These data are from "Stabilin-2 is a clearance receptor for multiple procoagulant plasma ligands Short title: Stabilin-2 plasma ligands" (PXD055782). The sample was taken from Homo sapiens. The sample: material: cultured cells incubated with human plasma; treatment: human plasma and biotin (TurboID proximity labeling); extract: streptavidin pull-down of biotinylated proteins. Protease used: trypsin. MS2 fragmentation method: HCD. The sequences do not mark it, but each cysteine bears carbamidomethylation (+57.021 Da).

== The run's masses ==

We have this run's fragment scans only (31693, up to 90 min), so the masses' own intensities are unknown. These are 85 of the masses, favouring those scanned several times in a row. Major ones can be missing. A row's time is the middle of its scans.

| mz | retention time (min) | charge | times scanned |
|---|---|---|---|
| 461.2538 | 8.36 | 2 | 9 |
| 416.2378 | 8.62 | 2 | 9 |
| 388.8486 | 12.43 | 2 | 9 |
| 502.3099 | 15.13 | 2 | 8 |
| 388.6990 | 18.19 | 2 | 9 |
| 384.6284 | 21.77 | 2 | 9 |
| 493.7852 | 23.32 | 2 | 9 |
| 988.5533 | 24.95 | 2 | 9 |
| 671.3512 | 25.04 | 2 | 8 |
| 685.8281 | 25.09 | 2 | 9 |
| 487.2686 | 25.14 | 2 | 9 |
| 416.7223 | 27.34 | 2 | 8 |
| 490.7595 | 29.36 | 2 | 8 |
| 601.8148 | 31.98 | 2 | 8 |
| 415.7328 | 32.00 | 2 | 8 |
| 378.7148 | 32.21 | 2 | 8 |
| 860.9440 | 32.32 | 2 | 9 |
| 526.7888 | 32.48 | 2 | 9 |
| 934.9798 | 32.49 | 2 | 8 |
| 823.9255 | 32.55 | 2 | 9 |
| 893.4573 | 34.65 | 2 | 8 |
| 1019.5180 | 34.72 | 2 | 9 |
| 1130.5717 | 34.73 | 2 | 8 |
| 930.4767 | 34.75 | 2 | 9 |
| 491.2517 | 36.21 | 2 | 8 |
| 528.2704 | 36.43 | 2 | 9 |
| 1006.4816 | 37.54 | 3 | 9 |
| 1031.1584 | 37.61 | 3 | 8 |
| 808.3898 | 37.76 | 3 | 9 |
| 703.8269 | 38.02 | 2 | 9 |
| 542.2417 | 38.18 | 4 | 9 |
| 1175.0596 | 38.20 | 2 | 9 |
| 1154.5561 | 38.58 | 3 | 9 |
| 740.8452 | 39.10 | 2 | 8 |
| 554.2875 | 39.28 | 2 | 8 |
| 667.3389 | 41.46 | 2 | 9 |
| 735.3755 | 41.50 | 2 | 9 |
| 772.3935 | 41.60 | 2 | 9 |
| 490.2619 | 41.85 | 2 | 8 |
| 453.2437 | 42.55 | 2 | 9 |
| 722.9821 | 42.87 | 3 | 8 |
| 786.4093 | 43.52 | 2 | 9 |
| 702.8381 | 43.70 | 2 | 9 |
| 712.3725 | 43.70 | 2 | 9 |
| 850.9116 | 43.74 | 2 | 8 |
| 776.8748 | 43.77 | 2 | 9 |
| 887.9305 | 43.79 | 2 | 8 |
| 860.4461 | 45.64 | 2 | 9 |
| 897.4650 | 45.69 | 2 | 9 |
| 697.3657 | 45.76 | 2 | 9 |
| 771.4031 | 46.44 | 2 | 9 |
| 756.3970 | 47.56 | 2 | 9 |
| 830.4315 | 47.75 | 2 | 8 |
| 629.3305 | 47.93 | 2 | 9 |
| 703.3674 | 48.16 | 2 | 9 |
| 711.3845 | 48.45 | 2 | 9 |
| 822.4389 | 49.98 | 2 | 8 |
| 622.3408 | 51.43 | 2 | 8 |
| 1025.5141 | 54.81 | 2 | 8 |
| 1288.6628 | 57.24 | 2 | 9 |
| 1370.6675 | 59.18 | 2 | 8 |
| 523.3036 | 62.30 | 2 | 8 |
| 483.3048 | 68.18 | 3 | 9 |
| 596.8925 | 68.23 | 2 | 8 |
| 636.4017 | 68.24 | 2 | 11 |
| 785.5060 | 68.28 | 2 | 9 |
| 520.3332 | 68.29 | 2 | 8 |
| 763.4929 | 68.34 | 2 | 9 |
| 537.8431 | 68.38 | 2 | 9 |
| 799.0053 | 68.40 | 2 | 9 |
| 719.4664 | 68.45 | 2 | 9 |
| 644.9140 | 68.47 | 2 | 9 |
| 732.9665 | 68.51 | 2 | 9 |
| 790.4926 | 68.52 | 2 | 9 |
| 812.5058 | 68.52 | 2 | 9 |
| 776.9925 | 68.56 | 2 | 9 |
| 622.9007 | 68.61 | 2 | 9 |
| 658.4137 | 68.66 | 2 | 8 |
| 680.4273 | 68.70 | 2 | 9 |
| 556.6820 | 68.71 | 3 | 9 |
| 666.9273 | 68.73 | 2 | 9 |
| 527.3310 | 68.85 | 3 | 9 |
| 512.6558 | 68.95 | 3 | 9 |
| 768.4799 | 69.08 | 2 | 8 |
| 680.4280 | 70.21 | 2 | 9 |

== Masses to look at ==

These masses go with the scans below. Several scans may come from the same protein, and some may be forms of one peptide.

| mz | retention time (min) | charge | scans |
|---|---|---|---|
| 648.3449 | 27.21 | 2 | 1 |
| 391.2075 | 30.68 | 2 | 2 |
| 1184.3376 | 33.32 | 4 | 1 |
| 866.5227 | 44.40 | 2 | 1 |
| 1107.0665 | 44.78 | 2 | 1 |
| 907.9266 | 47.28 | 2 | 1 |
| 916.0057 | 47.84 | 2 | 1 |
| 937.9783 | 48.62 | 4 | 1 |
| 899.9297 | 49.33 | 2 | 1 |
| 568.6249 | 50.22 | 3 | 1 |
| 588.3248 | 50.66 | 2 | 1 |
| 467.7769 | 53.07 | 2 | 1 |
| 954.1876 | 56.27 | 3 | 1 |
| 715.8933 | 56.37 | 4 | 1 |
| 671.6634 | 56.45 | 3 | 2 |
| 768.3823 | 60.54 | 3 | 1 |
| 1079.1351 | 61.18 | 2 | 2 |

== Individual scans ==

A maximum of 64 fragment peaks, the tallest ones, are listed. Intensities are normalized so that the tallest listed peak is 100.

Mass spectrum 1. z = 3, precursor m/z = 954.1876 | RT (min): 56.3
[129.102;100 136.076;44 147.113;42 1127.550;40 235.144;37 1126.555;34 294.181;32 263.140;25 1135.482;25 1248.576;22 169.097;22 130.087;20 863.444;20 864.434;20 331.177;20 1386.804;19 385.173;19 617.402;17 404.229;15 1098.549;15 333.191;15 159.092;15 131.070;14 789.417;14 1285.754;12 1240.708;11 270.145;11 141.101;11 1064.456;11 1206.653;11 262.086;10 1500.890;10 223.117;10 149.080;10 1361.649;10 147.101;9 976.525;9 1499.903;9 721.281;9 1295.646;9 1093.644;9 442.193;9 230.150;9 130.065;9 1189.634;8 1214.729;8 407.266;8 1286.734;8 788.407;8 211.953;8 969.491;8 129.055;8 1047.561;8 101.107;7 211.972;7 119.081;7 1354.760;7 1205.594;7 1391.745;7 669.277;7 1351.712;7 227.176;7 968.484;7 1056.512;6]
Labelled peaks: {"y(1)": 147.113, "y(2)": 294.181, "y(3)": 407.266, "y(5)": 617.402, "y(10)": 1214.729, "y(11)": 1285.754, "y(12)": 1386.804, "y(13)": 1499.903, "b(2)": 230.150, "b(6)": 721.281, "b(9)": 1064.456, "b(10)": 1135.482, "b(11)": 1248.576, "b(12)": 1361.649, "b(14)(2+)": 788.407, "y(1)-H2O": 129.102, "y(1)-NH3": 130.087, "a(1)": 101.107}
Hits:
- KTCESDTLEALLLTASERPKPLLFK | 99%
Protein: UDP-glucose:glycoprotein glucosyltransferase 1 (UGGT1, Q9NYU2)

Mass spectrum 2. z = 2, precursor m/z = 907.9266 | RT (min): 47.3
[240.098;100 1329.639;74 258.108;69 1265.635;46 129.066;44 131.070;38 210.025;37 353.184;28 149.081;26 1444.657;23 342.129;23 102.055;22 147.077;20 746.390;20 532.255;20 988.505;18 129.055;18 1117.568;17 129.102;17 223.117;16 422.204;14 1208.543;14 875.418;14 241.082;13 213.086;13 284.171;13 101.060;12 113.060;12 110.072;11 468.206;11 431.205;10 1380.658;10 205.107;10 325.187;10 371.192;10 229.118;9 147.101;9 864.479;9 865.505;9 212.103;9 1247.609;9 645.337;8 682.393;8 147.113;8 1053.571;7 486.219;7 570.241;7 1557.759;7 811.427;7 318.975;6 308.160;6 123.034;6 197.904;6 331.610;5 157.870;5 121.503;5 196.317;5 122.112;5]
Labelled peaks: {"y(1)": 147.113, "y(2)": 284.171, "y(3)": 431.205, "y(4)": 532.255, "y(5)": 645.337, "y(6)": 746.390, "y(7)": 875.418, "y(8)": 988.505, "y(9)": 1117.568, "y(11)": 1329.639, "y(12)": 1444.657, "y(13)": 1557.759, "b(2)": 258.108, "b(3)": 371.192, "b(4)": 486.219, "y(1)-H2O": 129.102, "y(7)-CH4SO": 811.427, "y(11)-CH4SO": 1265.635, "y(12)-CH4SO": 1380.658, "b(2)-H2O": 240.098, "b(2)-NH3": 241.082, "b(3)-H2O": 353.184, "b(4)-H2O": 468.206, "a(1)": 102.055, "internal DP": 213.086, "internal LD": 229.118, "internal PDE": 342.129, "Imm-H": 110.072}
Hits:
- EQLDPDELETITM(+15.99)HK | 99%
Protein: UDP-glucose:glycoprotein glucosyltransferase 1 (UGGT1, Q9NYU2)

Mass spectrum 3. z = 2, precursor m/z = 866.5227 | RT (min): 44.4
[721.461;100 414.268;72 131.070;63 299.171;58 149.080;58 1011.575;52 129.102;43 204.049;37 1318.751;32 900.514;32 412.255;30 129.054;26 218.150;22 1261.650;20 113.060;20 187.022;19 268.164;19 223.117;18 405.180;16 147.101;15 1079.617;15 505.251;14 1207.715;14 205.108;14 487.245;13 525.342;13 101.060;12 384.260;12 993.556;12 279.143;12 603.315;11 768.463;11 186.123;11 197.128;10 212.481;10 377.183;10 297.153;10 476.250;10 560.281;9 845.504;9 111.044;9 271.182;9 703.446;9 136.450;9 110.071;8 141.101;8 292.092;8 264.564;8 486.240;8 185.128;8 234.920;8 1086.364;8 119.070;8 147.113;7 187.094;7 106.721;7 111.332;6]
Labelled peaks: {"y(1)": 147.113, "y(2)": 218.150, "y(4)": 414.268, "y(7)": 721.461, "y(10)": 1079.617, "y(11)": 1207.715, "b(2)": 185.128, "b(3)": 299.171, "b(4)": 412.255, "b(5)": 525.342, "b(7)": 768.463, "b(9)": 1011.575, "b(12)": 1318.751, "y(1)-H2O": 129.102, "b(9)-H2O": 993.556, "a(3)": 271.182, "a(4)": 384.260, "internal PV": 197.128, "internal PVA": 268.164}
Hits:
- IANILKDKDPPIPVAK | 99%
Protein: Protein disulfide-isomerase A4 (PDIA4, P13667)

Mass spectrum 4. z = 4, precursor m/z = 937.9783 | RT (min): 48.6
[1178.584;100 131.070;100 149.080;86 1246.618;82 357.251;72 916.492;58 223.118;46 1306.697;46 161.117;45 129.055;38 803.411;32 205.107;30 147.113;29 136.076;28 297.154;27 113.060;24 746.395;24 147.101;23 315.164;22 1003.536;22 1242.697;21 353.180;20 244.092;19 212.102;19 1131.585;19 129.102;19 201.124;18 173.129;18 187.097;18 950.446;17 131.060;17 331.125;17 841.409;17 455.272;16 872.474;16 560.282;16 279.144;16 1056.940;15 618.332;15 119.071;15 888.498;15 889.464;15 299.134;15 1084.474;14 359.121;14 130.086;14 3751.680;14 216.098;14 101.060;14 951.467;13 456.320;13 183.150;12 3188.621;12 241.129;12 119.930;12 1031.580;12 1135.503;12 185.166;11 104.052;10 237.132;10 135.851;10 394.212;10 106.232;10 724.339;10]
Labelled peaks: {"y(1)": 147.113, "y(3)": 357.251, "y(4)": 456.320, "y(11)": 1306.697, "y(15)(2+)": 889.464, "b(4)": 455.272, "b(5)": 618.332, "b(6)": 746.395, "b(7)": 803.411, "b(8)": 916.492, "b(9)": 1003.536, "b(10)": 1131.585, "b(11)": 1246.618, "y(1)-H2O": 129.102, "y(1)-NH3": 130.086, "y(11)-CH4SO": 1242.697, "internal NSL-H2O": 297.154, "internal PNS": 299.134, "internal NSL": 315.164, "internal SQD": 331.125, "internal DQD": 359.121, "Imm-M": 104.052, "Imm-Y": 136.076}
Hits:
- LRGQYQGLSQDPNSLSNLDQDLPNNM(+15.99)IHQVPIK | 90%
Protein: UDP-glucose:glycoprotein glucosyltransferase 1 (UGGT1, Q9NYU2)

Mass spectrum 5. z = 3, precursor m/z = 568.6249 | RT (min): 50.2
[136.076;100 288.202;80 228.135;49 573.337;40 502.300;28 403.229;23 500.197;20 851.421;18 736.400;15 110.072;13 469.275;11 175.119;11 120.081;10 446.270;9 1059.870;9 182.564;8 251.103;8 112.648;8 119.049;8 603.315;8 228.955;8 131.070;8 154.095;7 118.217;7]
Labelled peaks: {"y(1)": 175.119, "y(2)": 288.202, "y(3)": 403.229, "y(4)": 502.300, "y(5)": 573.337, "y(6)": 736.400, "y(7)": 851.421, "b(2)": 228.135, "b(4)": 469.275, "internal PSEAD": 500.197, "Imm-Y": 136.076}
Hits:
- LNIQPSEADYAVDIR | 99%
Protein: UDP-glucose:glycoprotein glucosyltransferase 1 (UGGT1, Q9NYU2)

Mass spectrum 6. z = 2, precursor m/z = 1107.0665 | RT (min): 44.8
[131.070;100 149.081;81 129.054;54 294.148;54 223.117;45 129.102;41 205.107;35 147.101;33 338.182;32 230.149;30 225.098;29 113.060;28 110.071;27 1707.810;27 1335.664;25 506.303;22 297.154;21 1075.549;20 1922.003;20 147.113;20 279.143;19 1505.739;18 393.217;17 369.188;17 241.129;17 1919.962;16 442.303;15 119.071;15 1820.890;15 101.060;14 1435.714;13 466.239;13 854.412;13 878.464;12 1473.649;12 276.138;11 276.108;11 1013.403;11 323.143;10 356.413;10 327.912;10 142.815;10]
Labelled peaks: {"y(1)": 147.113, "y(2)": 294.148, "y(3)": 393.217, "y(4)": 506.303, "y(8)": 878.464, "b(2)": 225.098, "b(3)": 338.182, "b(4)": 466.239, "b(11)": 1335.664, "b(15)": 1707.810, "b(15)(2+)": 854.412, "b(16)": 1820.890, "b(17)": 1919.962, "y(1)-H2O": 129.102, "y(2)-CH4SO": 230.149, "y(2)-H2O": 276.138, "y(4)-CH4SO": 442.303, "Imm-H": 110.071}
Hits:
- SHIQQLRVEEDVASDLVM(+15.99)K | 90%
Protein: UDP-glucose:glycoprotein glucosyltransferase 1 (UGGT1, Q9NYU2)

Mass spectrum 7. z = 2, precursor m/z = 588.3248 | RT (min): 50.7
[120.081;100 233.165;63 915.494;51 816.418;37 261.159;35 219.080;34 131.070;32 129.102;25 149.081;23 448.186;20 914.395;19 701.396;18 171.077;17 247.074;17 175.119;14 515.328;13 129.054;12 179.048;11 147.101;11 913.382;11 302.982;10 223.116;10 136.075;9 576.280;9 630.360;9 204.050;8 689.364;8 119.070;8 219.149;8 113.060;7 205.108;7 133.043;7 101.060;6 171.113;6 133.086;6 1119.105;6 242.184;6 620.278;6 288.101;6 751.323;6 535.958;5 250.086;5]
Labelled peaks: {"y(1)": 175.119, "y(4)": 515.328, "y(5)": 630.360, "y(6)": 701.396, "y(7)": 816.418, "y(8)": 915.494, "b(2)": 261.159, "a(2)": 233.165, "Imm-F": 120.081}
Hits:
- IFVDADQIVR | 50%
- LFVDADQIVR | 50%
These differ only by I and L, which have the same mass.
Protein: UDP-glucose:glycoprotein glucosyltransferase 1 (UGGT1, Q9NYU2) (or a close relative)

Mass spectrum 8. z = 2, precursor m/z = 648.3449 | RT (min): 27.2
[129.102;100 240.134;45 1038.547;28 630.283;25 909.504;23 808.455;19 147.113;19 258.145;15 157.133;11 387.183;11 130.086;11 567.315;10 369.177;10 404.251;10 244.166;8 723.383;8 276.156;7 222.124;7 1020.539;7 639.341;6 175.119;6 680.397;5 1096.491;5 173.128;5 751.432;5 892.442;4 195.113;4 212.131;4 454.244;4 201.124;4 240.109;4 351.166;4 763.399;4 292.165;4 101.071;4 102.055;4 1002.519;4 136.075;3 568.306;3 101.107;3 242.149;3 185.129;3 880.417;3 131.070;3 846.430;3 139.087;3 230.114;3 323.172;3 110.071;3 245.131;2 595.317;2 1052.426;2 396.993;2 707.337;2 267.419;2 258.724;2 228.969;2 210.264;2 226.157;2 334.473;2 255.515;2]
Labelled peaks: {"y(1)": 147.113, "y(2)": 276.156, "y(3)": 404.251, "y(4)": 567.315, "y(5)": 680.397, "y(6)": 751.432, "y(7)": 808.455, "y(8)": 909.504, "y(9)": 1038.547, "b(2)": 258.145, "b(3)": 387.183, "b(8)": 892.442, "b(9)": 1020.539, "y(1)-H2O": 129.102, "y(1)-NH3": 130.086, "b(2)-H2O": 240.134, "b(3)-H2O": 369.177, "b(9)-H2O": 1002.519, "a(1)": 102.055, "prec-H2O(2+)": 639.341, "internal AL-CO": 157.133, "internal AL": 185.129, "internal TGA": 230.114, "internal GAL": 242.149, "internal YK": 292.165, "Imm-K": 101.107, "Imm-Y": 136.075}
Hits:
- EKETGALYKEK | 99%
Protein: UDP-glucose:glycoprotein glucosyltransferase 1 (UGGT1, Q9NYU2)

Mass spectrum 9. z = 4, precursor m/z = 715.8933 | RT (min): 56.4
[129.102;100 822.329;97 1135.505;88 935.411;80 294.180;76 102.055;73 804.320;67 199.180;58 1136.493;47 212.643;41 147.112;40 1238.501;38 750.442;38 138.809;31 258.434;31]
Labelled peaks: {"y(1)": 147.112, "y(2)": 294.180, "y(13)(2+)": 750.442, "b(7)": 822.329, "b(8)": 935.411, "y(1)-H2O": 129.102, "b(7)-H2O": 804.320, "Imm-E": 102.055}
Hits:
- KTCESDTLEALLLTASERPKPLLFK | 90%
Protein: UDP-glucose:glycoprotein glucosyltransferase 1 (UGGT1, Q9NYU2)

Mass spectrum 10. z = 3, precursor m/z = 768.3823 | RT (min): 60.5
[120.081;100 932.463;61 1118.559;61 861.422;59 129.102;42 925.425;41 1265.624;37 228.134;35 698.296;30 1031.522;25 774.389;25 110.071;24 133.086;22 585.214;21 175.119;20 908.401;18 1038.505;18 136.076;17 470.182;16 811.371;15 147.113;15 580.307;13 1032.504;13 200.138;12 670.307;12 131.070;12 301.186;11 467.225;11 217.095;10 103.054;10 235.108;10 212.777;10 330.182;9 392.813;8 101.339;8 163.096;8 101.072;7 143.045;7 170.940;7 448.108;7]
Labelled peaks: {"y(1)": 175.119, "y(3)": 467.225, "y(4)": 580.307, "y(6)": 774.389, "y(7)": 861.422, "y(8)": 932.463, "y(9)": 1031.522, "y(10)": 1118.559, "y(11)": 1265.624, "b(4)": 470.182, "b(5)": 585.214, "b(6)": 698.296, "b(7)": 811.371, "b(8)": 925.425, "b(9)": 1038.505, "b(8)-NH3": 908.401, "a(6)": 670.307, "internal IN-CO": 200.138, "internal FS-H2O": 217.095, "internal IN": 228.134, "internal FS": 235.108, "Imm-Q": 101.072, "Imm-H": 110.071, "Imm-F": 120.081, "Imm-Y": 136.076}
Hits:
- (-17.03)-QDKDDIINIFSVASGHLYER | 99%
Protein: UDP-glucose:glycoprotein glucosyltransferase 1 (UGGT1, Q9NYU2)

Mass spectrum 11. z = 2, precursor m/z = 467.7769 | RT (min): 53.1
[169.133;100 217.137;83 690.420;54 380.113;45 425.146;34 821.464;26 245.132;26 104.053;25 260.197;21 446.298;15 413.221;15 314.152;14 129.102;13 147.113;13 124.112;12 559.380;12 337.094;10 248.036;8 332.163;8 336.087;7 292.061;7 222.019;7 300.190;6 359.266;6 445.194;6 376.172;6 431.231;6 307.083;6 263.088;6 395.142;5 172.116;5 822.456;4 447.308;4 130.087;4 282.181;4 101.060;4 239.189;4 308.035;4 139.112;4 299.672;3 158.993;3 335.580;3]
Labelled peaks: {"y(1)": 147.113, "y(2)": 260.197, "y(3)": 359.266, "y(4)": 446.298, "y(5)": 559.380, "y(6)": 690.420, "y(7)": 821.464, "b(2)": 245.132, "b(3)": 376.172, "y(1)-H2O": 129.102, "y(1)-NH3": 130.087, "a(2)": 217.137, "internal MM": 263.088, "internal LSV-H2O": 282.181, "internal LSV": 300.190, "internal MLS-H2O": 314.152, "internal MLS": 332.163, "internal MLSV": 431.231, "Imm-M": 104.053}
Hits:
- IMMLSVLK | 99%
Protein: UDP-glucose:glycoprotein glucosyltransferase 1 (UGGT1, Q9NYU2)

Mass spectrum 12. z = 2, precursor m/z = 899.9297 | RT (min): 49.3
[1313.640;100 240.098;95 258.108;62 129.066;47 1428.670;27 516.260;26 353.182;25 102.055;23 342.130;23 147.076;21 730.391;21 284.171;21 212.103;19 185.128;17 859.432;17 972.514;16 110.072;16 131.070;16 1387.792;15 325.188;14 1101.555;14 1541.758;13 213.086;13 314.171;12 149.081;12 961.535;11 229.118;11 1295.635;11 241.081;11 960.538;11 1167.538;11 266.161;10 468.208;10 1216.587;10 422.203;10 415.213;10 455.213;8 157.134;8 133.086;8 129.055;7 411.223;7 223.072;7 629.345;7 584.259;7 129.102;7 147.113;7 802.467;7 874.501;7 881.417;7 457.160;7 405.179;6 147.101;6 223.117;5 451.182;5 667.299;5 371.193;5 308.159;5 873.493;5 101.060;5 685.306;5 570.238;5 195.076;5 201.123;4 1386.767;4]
Relative to scan 2, this peptide measures about 15.99 Da lighter. Shared peaks include scan 2's b(2), b(3), y(1) and y(2). Moved by the same mass: scan 2's y(3) to 415.213, y(4) to 516.260, y(5) to 629.345, y(6) to 730.391, y(7) to 859.432.
Labelled peaks: {"y(1)": 147.113, "y(2)": 284.171, "y(3)": 415.213, "y(4)": 516.260, "y(5)": 629.345, "y(6)": 730.391, "y(7)": 859.432, "y(8)": 972.514, "y(9)": 1101.555, "y(10)": 1216.587, "y(11)": 1313.640, "y(12)": 1428.670, "y(13)": 1541.758, "b(2)": 258.108, "b(3)": 371.193, "y(1)-H2O": 129.102, "y(2)-H2O": 266.161, "y(11)-H2O": 1295.635, "b(2)-H2O": 240.098, "b(2)-NH3": 241.081, "b(3)-H2O": 353.182, "b(4)-H2O": 468.208, "a(1)": 102.055, "internal LD-CO": 201.123, "internal DP": 213.086, "internal LD": 229.118, "internal PDE": 342.130, "internal PDEL": 455.213, "internal DPDE": 457.160, "internal PDELE": 584.259, "internal PDELET": 685.306, "Imm-H": 110.072}
Hits:
- EQLDPDELETITMHK | 99%
Protein: UDP-glucose:glycoprotein glucosyltransferase 1 (UGGT1, Q9NYU2)

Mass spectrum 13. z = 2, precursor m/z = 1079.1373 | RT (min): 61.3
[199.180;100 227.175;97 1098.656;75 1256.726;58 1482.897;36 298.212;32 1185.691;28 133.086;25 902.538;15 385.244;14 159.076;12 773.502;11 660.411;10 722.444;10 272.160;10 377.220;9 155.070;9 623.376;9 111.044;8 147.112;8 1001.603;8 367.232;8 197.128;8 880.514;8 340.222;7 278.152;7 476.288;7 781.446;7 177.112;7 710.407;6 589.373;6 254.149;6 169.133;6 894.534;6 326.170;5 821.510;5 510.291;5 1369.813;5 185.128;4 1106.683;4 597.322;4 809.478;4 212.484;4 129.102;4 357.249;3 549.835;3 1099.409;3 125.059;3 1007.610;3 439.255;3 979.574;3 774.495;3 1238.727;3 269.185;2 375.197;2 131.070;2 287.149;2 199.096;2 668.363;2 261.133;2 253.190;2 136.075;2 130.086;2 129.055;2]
Labelled peaks: {"y(1)": 147.112, "y(2)": 278.152, "y(3)": 377.220, "y(4)": 476.288, "y(5)": 589.373, "y(6)": 660.411, "y(7)": 773.502, "y(8)": 902.538, "y(9)": 1001.603, "y(10)": 1098.656, "y(10)(2+)": 549.835, "y(11)": 1185.691, "y(12)": 1256.726, "y(13)": 1369.813, "y(14)": 1482.897, "y(1)-H2O": 129.102, "y(1)-NH3": 130.086, "y(12)-H2O": 1238.727, "internal LAS-H2O": 254.149, "internal LAS": 272.160, "internal ILA": 298.212, "internal PVE": 326.170, "internal ILAS": 385.244, "internal PVEL": 439.255, "internal PVELA": 510.291, "internal PVELAL": 623.376}
Hits:
- FQTAARILASPVELALVVMK | 90%
Protein: UDP-glucose:glycoprotein glucosyltransferase 1 (UGGT1, Q9NYU2)

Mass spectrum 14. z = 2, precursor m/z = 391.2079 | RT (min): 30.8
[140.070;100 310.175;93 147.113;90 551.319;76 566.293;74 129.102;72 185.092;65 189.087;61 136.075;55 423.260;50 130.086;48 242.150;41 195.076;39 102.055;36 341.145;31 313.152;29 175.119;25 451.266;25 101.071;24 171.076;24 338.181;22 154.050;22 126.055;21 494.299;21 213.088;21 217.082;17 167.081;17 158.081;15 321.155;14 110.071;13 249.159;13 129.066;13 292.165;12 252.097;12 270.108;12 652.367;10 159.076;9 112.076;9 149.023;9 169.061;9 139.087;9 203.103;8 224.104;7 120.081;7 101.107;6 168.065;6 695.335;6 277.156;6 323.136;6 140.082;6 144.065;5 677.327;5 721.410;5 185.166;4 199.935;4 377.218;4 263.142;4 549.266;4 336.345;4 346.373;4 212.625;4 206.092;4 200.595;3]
Labelled peaks: {"y(1)": 147.113, "y(2)": 310.175, "y(3)": 423.260, "y(4)": 494.299, "y(5)": 551.319, "y(6)": 652.367, "y(1)-H2O": 129.102, "y(1)-NH3": 130.086, "y(2)-H2O": 292.165, "b(2)-H2O": 213.088, "b(3)-H2O": 270.108, "b(4)-H2O": 341.145, "a(1)": 102.055, "a(2)": 203.103, "internal GAL": 242.150, "Imm-K": 101.107, "Imm-Y": 136.075}
Hits:
- ETGALYK | 99%
Protein: UDP-glucose:glycoprotein glucosyltransferase 1 (UGGT1, Q9NYU2)

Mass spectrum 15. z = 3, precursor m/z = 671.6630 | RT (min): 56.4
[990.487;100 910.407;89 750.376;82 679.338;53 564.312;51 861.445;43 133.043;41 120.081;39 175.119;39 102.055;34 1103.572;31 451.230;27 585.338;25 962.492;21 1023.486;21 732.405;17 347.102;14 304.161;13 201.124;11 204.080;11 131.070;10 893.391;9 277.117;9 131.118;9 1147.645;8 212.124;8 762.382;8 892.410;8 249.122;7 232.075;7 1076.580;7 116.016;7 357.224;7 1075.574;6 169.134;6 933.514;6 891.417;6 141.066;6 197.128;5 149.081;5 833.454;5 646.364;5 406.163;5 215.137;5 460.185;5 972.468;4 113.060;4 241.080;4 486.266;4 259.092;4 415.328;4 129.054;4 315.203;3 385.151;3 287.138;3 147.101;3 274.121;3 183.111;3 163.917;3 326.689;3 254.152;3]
Labelled peaks: {"y(1)": 175.119, "y(2)": 304.161, "y(3)": 451.230, "y(4)": 564.312, "y(5)": 679.338, "y(6)": 750.376, "y(7)": 910.407, "y(8)": 1023.486, "b(2)": 201.124, "b(3)": 357.224, "b(5)": 585.338, "b(6)": 732.405, "b(7)": 861.445, "b(8)": 990.487, "b(9)": 1103.572, "y(2)-NH3": 287.138, "b(2)-H2O": 183.111, "a(7)": 833.454, "a(8)": 962.492, "a(9)": 1075.574, "internal CA-CO": 204.080, "internal CA": 232.075, "internal EE-H2O": 241.080, "internal EF-CO": 249.122, "internal EE": 259.092, "internal LC": 274.121, "internal EF": 277.117, "internal CAD": 347.102, "internal EFE": 406.163, "internal LCAD": 460.185, "internal TRVE": 486.266, "Imm-E": 102.055, "Imm-F": 120.081, "Imm-C(cam)": 133.043, "a(9) isotope": 1076.580}
Hits:
- VTRVEFEELCADLFER | 99%
Protein: Hypoxia up-regulated protein 1 (HYOU1, Q9Y4L1)

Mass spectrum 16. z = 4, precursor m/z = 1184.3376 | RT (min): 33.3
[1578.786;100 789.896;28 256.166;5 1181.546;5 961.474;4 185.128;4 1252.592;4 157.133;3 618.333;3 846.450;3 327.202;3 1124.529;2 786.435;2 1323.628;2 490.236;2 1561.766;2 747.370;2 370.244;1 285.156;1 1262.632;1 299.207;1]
Labelled peaks: {"b(14)": 1578.786, "b(14)(2+)": 789.896, "b(20)(2+)": 1181.546, "b(19)-NH3(2+)": 1124.529, "internal VGV": 256.166}
Hits:
- YHGKTIPIDGDFFSYTRHEPVGVCGQIIPWNFPLLM(+15.99)QAWK | 45%
- TAGYVGFGFSPTGAMASADIVVGGVAHGRPYLQDYFTNANRELKK selected as M+1 | 10%
- something unlisted | 45%
More than one sequence is compatible with the scan.
Protein: Aldehyde dehydrogenase, mitochondrial (ALDH2, P05091), if the peptide is right

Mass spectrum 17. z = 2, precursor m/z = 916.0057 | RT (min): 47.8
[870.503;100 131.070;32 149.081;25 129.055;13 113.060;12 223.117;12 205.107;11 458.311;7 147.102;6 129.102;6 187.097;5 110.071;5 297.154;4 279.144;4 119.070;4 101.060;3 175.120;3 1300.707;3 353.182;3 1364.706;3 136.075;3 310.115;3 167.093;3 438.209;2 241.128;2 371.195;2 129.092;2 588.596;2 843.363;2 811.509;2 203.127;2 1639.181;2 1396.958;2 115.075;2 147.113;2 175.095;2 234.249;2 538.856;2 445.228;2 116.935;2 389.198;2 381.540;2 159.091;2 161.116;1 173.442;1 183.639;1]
Labelled peaks: nothing assigned
Hits: no peptide assigned

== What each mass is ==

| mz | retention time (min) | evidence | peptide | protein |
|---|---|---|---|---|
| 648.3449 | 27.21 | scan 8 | EKETGALYKEK | UGGT1 |
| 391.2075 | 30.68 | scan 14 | ETGALYK | UGGT1 |
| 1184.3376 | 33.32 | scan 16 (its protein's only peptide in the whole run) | YHGKTIPIDGDFFSYTRHEPVGVCGQIIPWNFPLLM(+15.99)QAWK (only a guess) | ALDH2, if the peptide is right (rests on one peptide) |
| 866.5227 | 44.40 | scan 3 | IANILKDKDPPIPVAK | PDIA4 |
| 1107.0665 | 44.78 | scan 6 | SHIQQLRVEEDVASDLVM(+15.99)K | UGGT1 |
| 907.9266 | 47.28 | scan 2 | EQLDPDELETITM(+15.99)HK | UGGT1 |
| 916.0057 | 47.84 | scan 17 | unknown | - |
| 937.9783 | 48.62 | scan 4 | LRGQYQGLSQDPNSLSNLDQDLPNNM(+15.99)IHQVPIK | UGGT1 |
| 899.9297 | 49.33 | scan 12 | EQLDPDELETITMHK | UGGT1 |
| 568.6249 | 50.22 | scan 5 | LNIQPSEADYAVDIR | UGGT1 |
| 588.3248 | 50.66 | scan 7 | IFVDADQIVR (I or L uncertain) | UGGT1 (or a close relative) |
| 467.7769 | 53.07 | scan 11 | IMMLSVLK | UGGT1 |
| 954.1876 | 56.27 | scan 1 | KTCESDTLEALLLTASERPKPLLFK | UGGT1 |
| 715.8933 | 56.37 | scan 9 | KTCESDTLEALLLTASERPKPLLFK | UGGT1 |
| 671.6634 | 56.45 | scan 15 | VTRVEFEELCADLFER | HYOU1 |
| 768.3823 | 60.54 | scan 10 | (-17.03)-QDKDDIINIFSVASGHLYER | UGGT1 |
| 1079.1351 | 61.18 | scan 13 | FQTAARILASPVELALVVMK | UGGT1 |

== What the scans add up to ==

- Scans 1, 2, 4, 5, 6, 7, 8, 9, 10, 11, 12, 13 and 14: 11 peptides of UDP-glucose:glycoprotein glucosyltransferase 1 (UGGT1, Q9NYU2). These scans cover residues 157-181, 328-347, 440-454, 644-658, 931-949, 1250-1269, 1273-1280, 1355-1364, 1434-1466 and 1530-1540 of its 1555 residues. 1 of the peptides could also come from a close relative.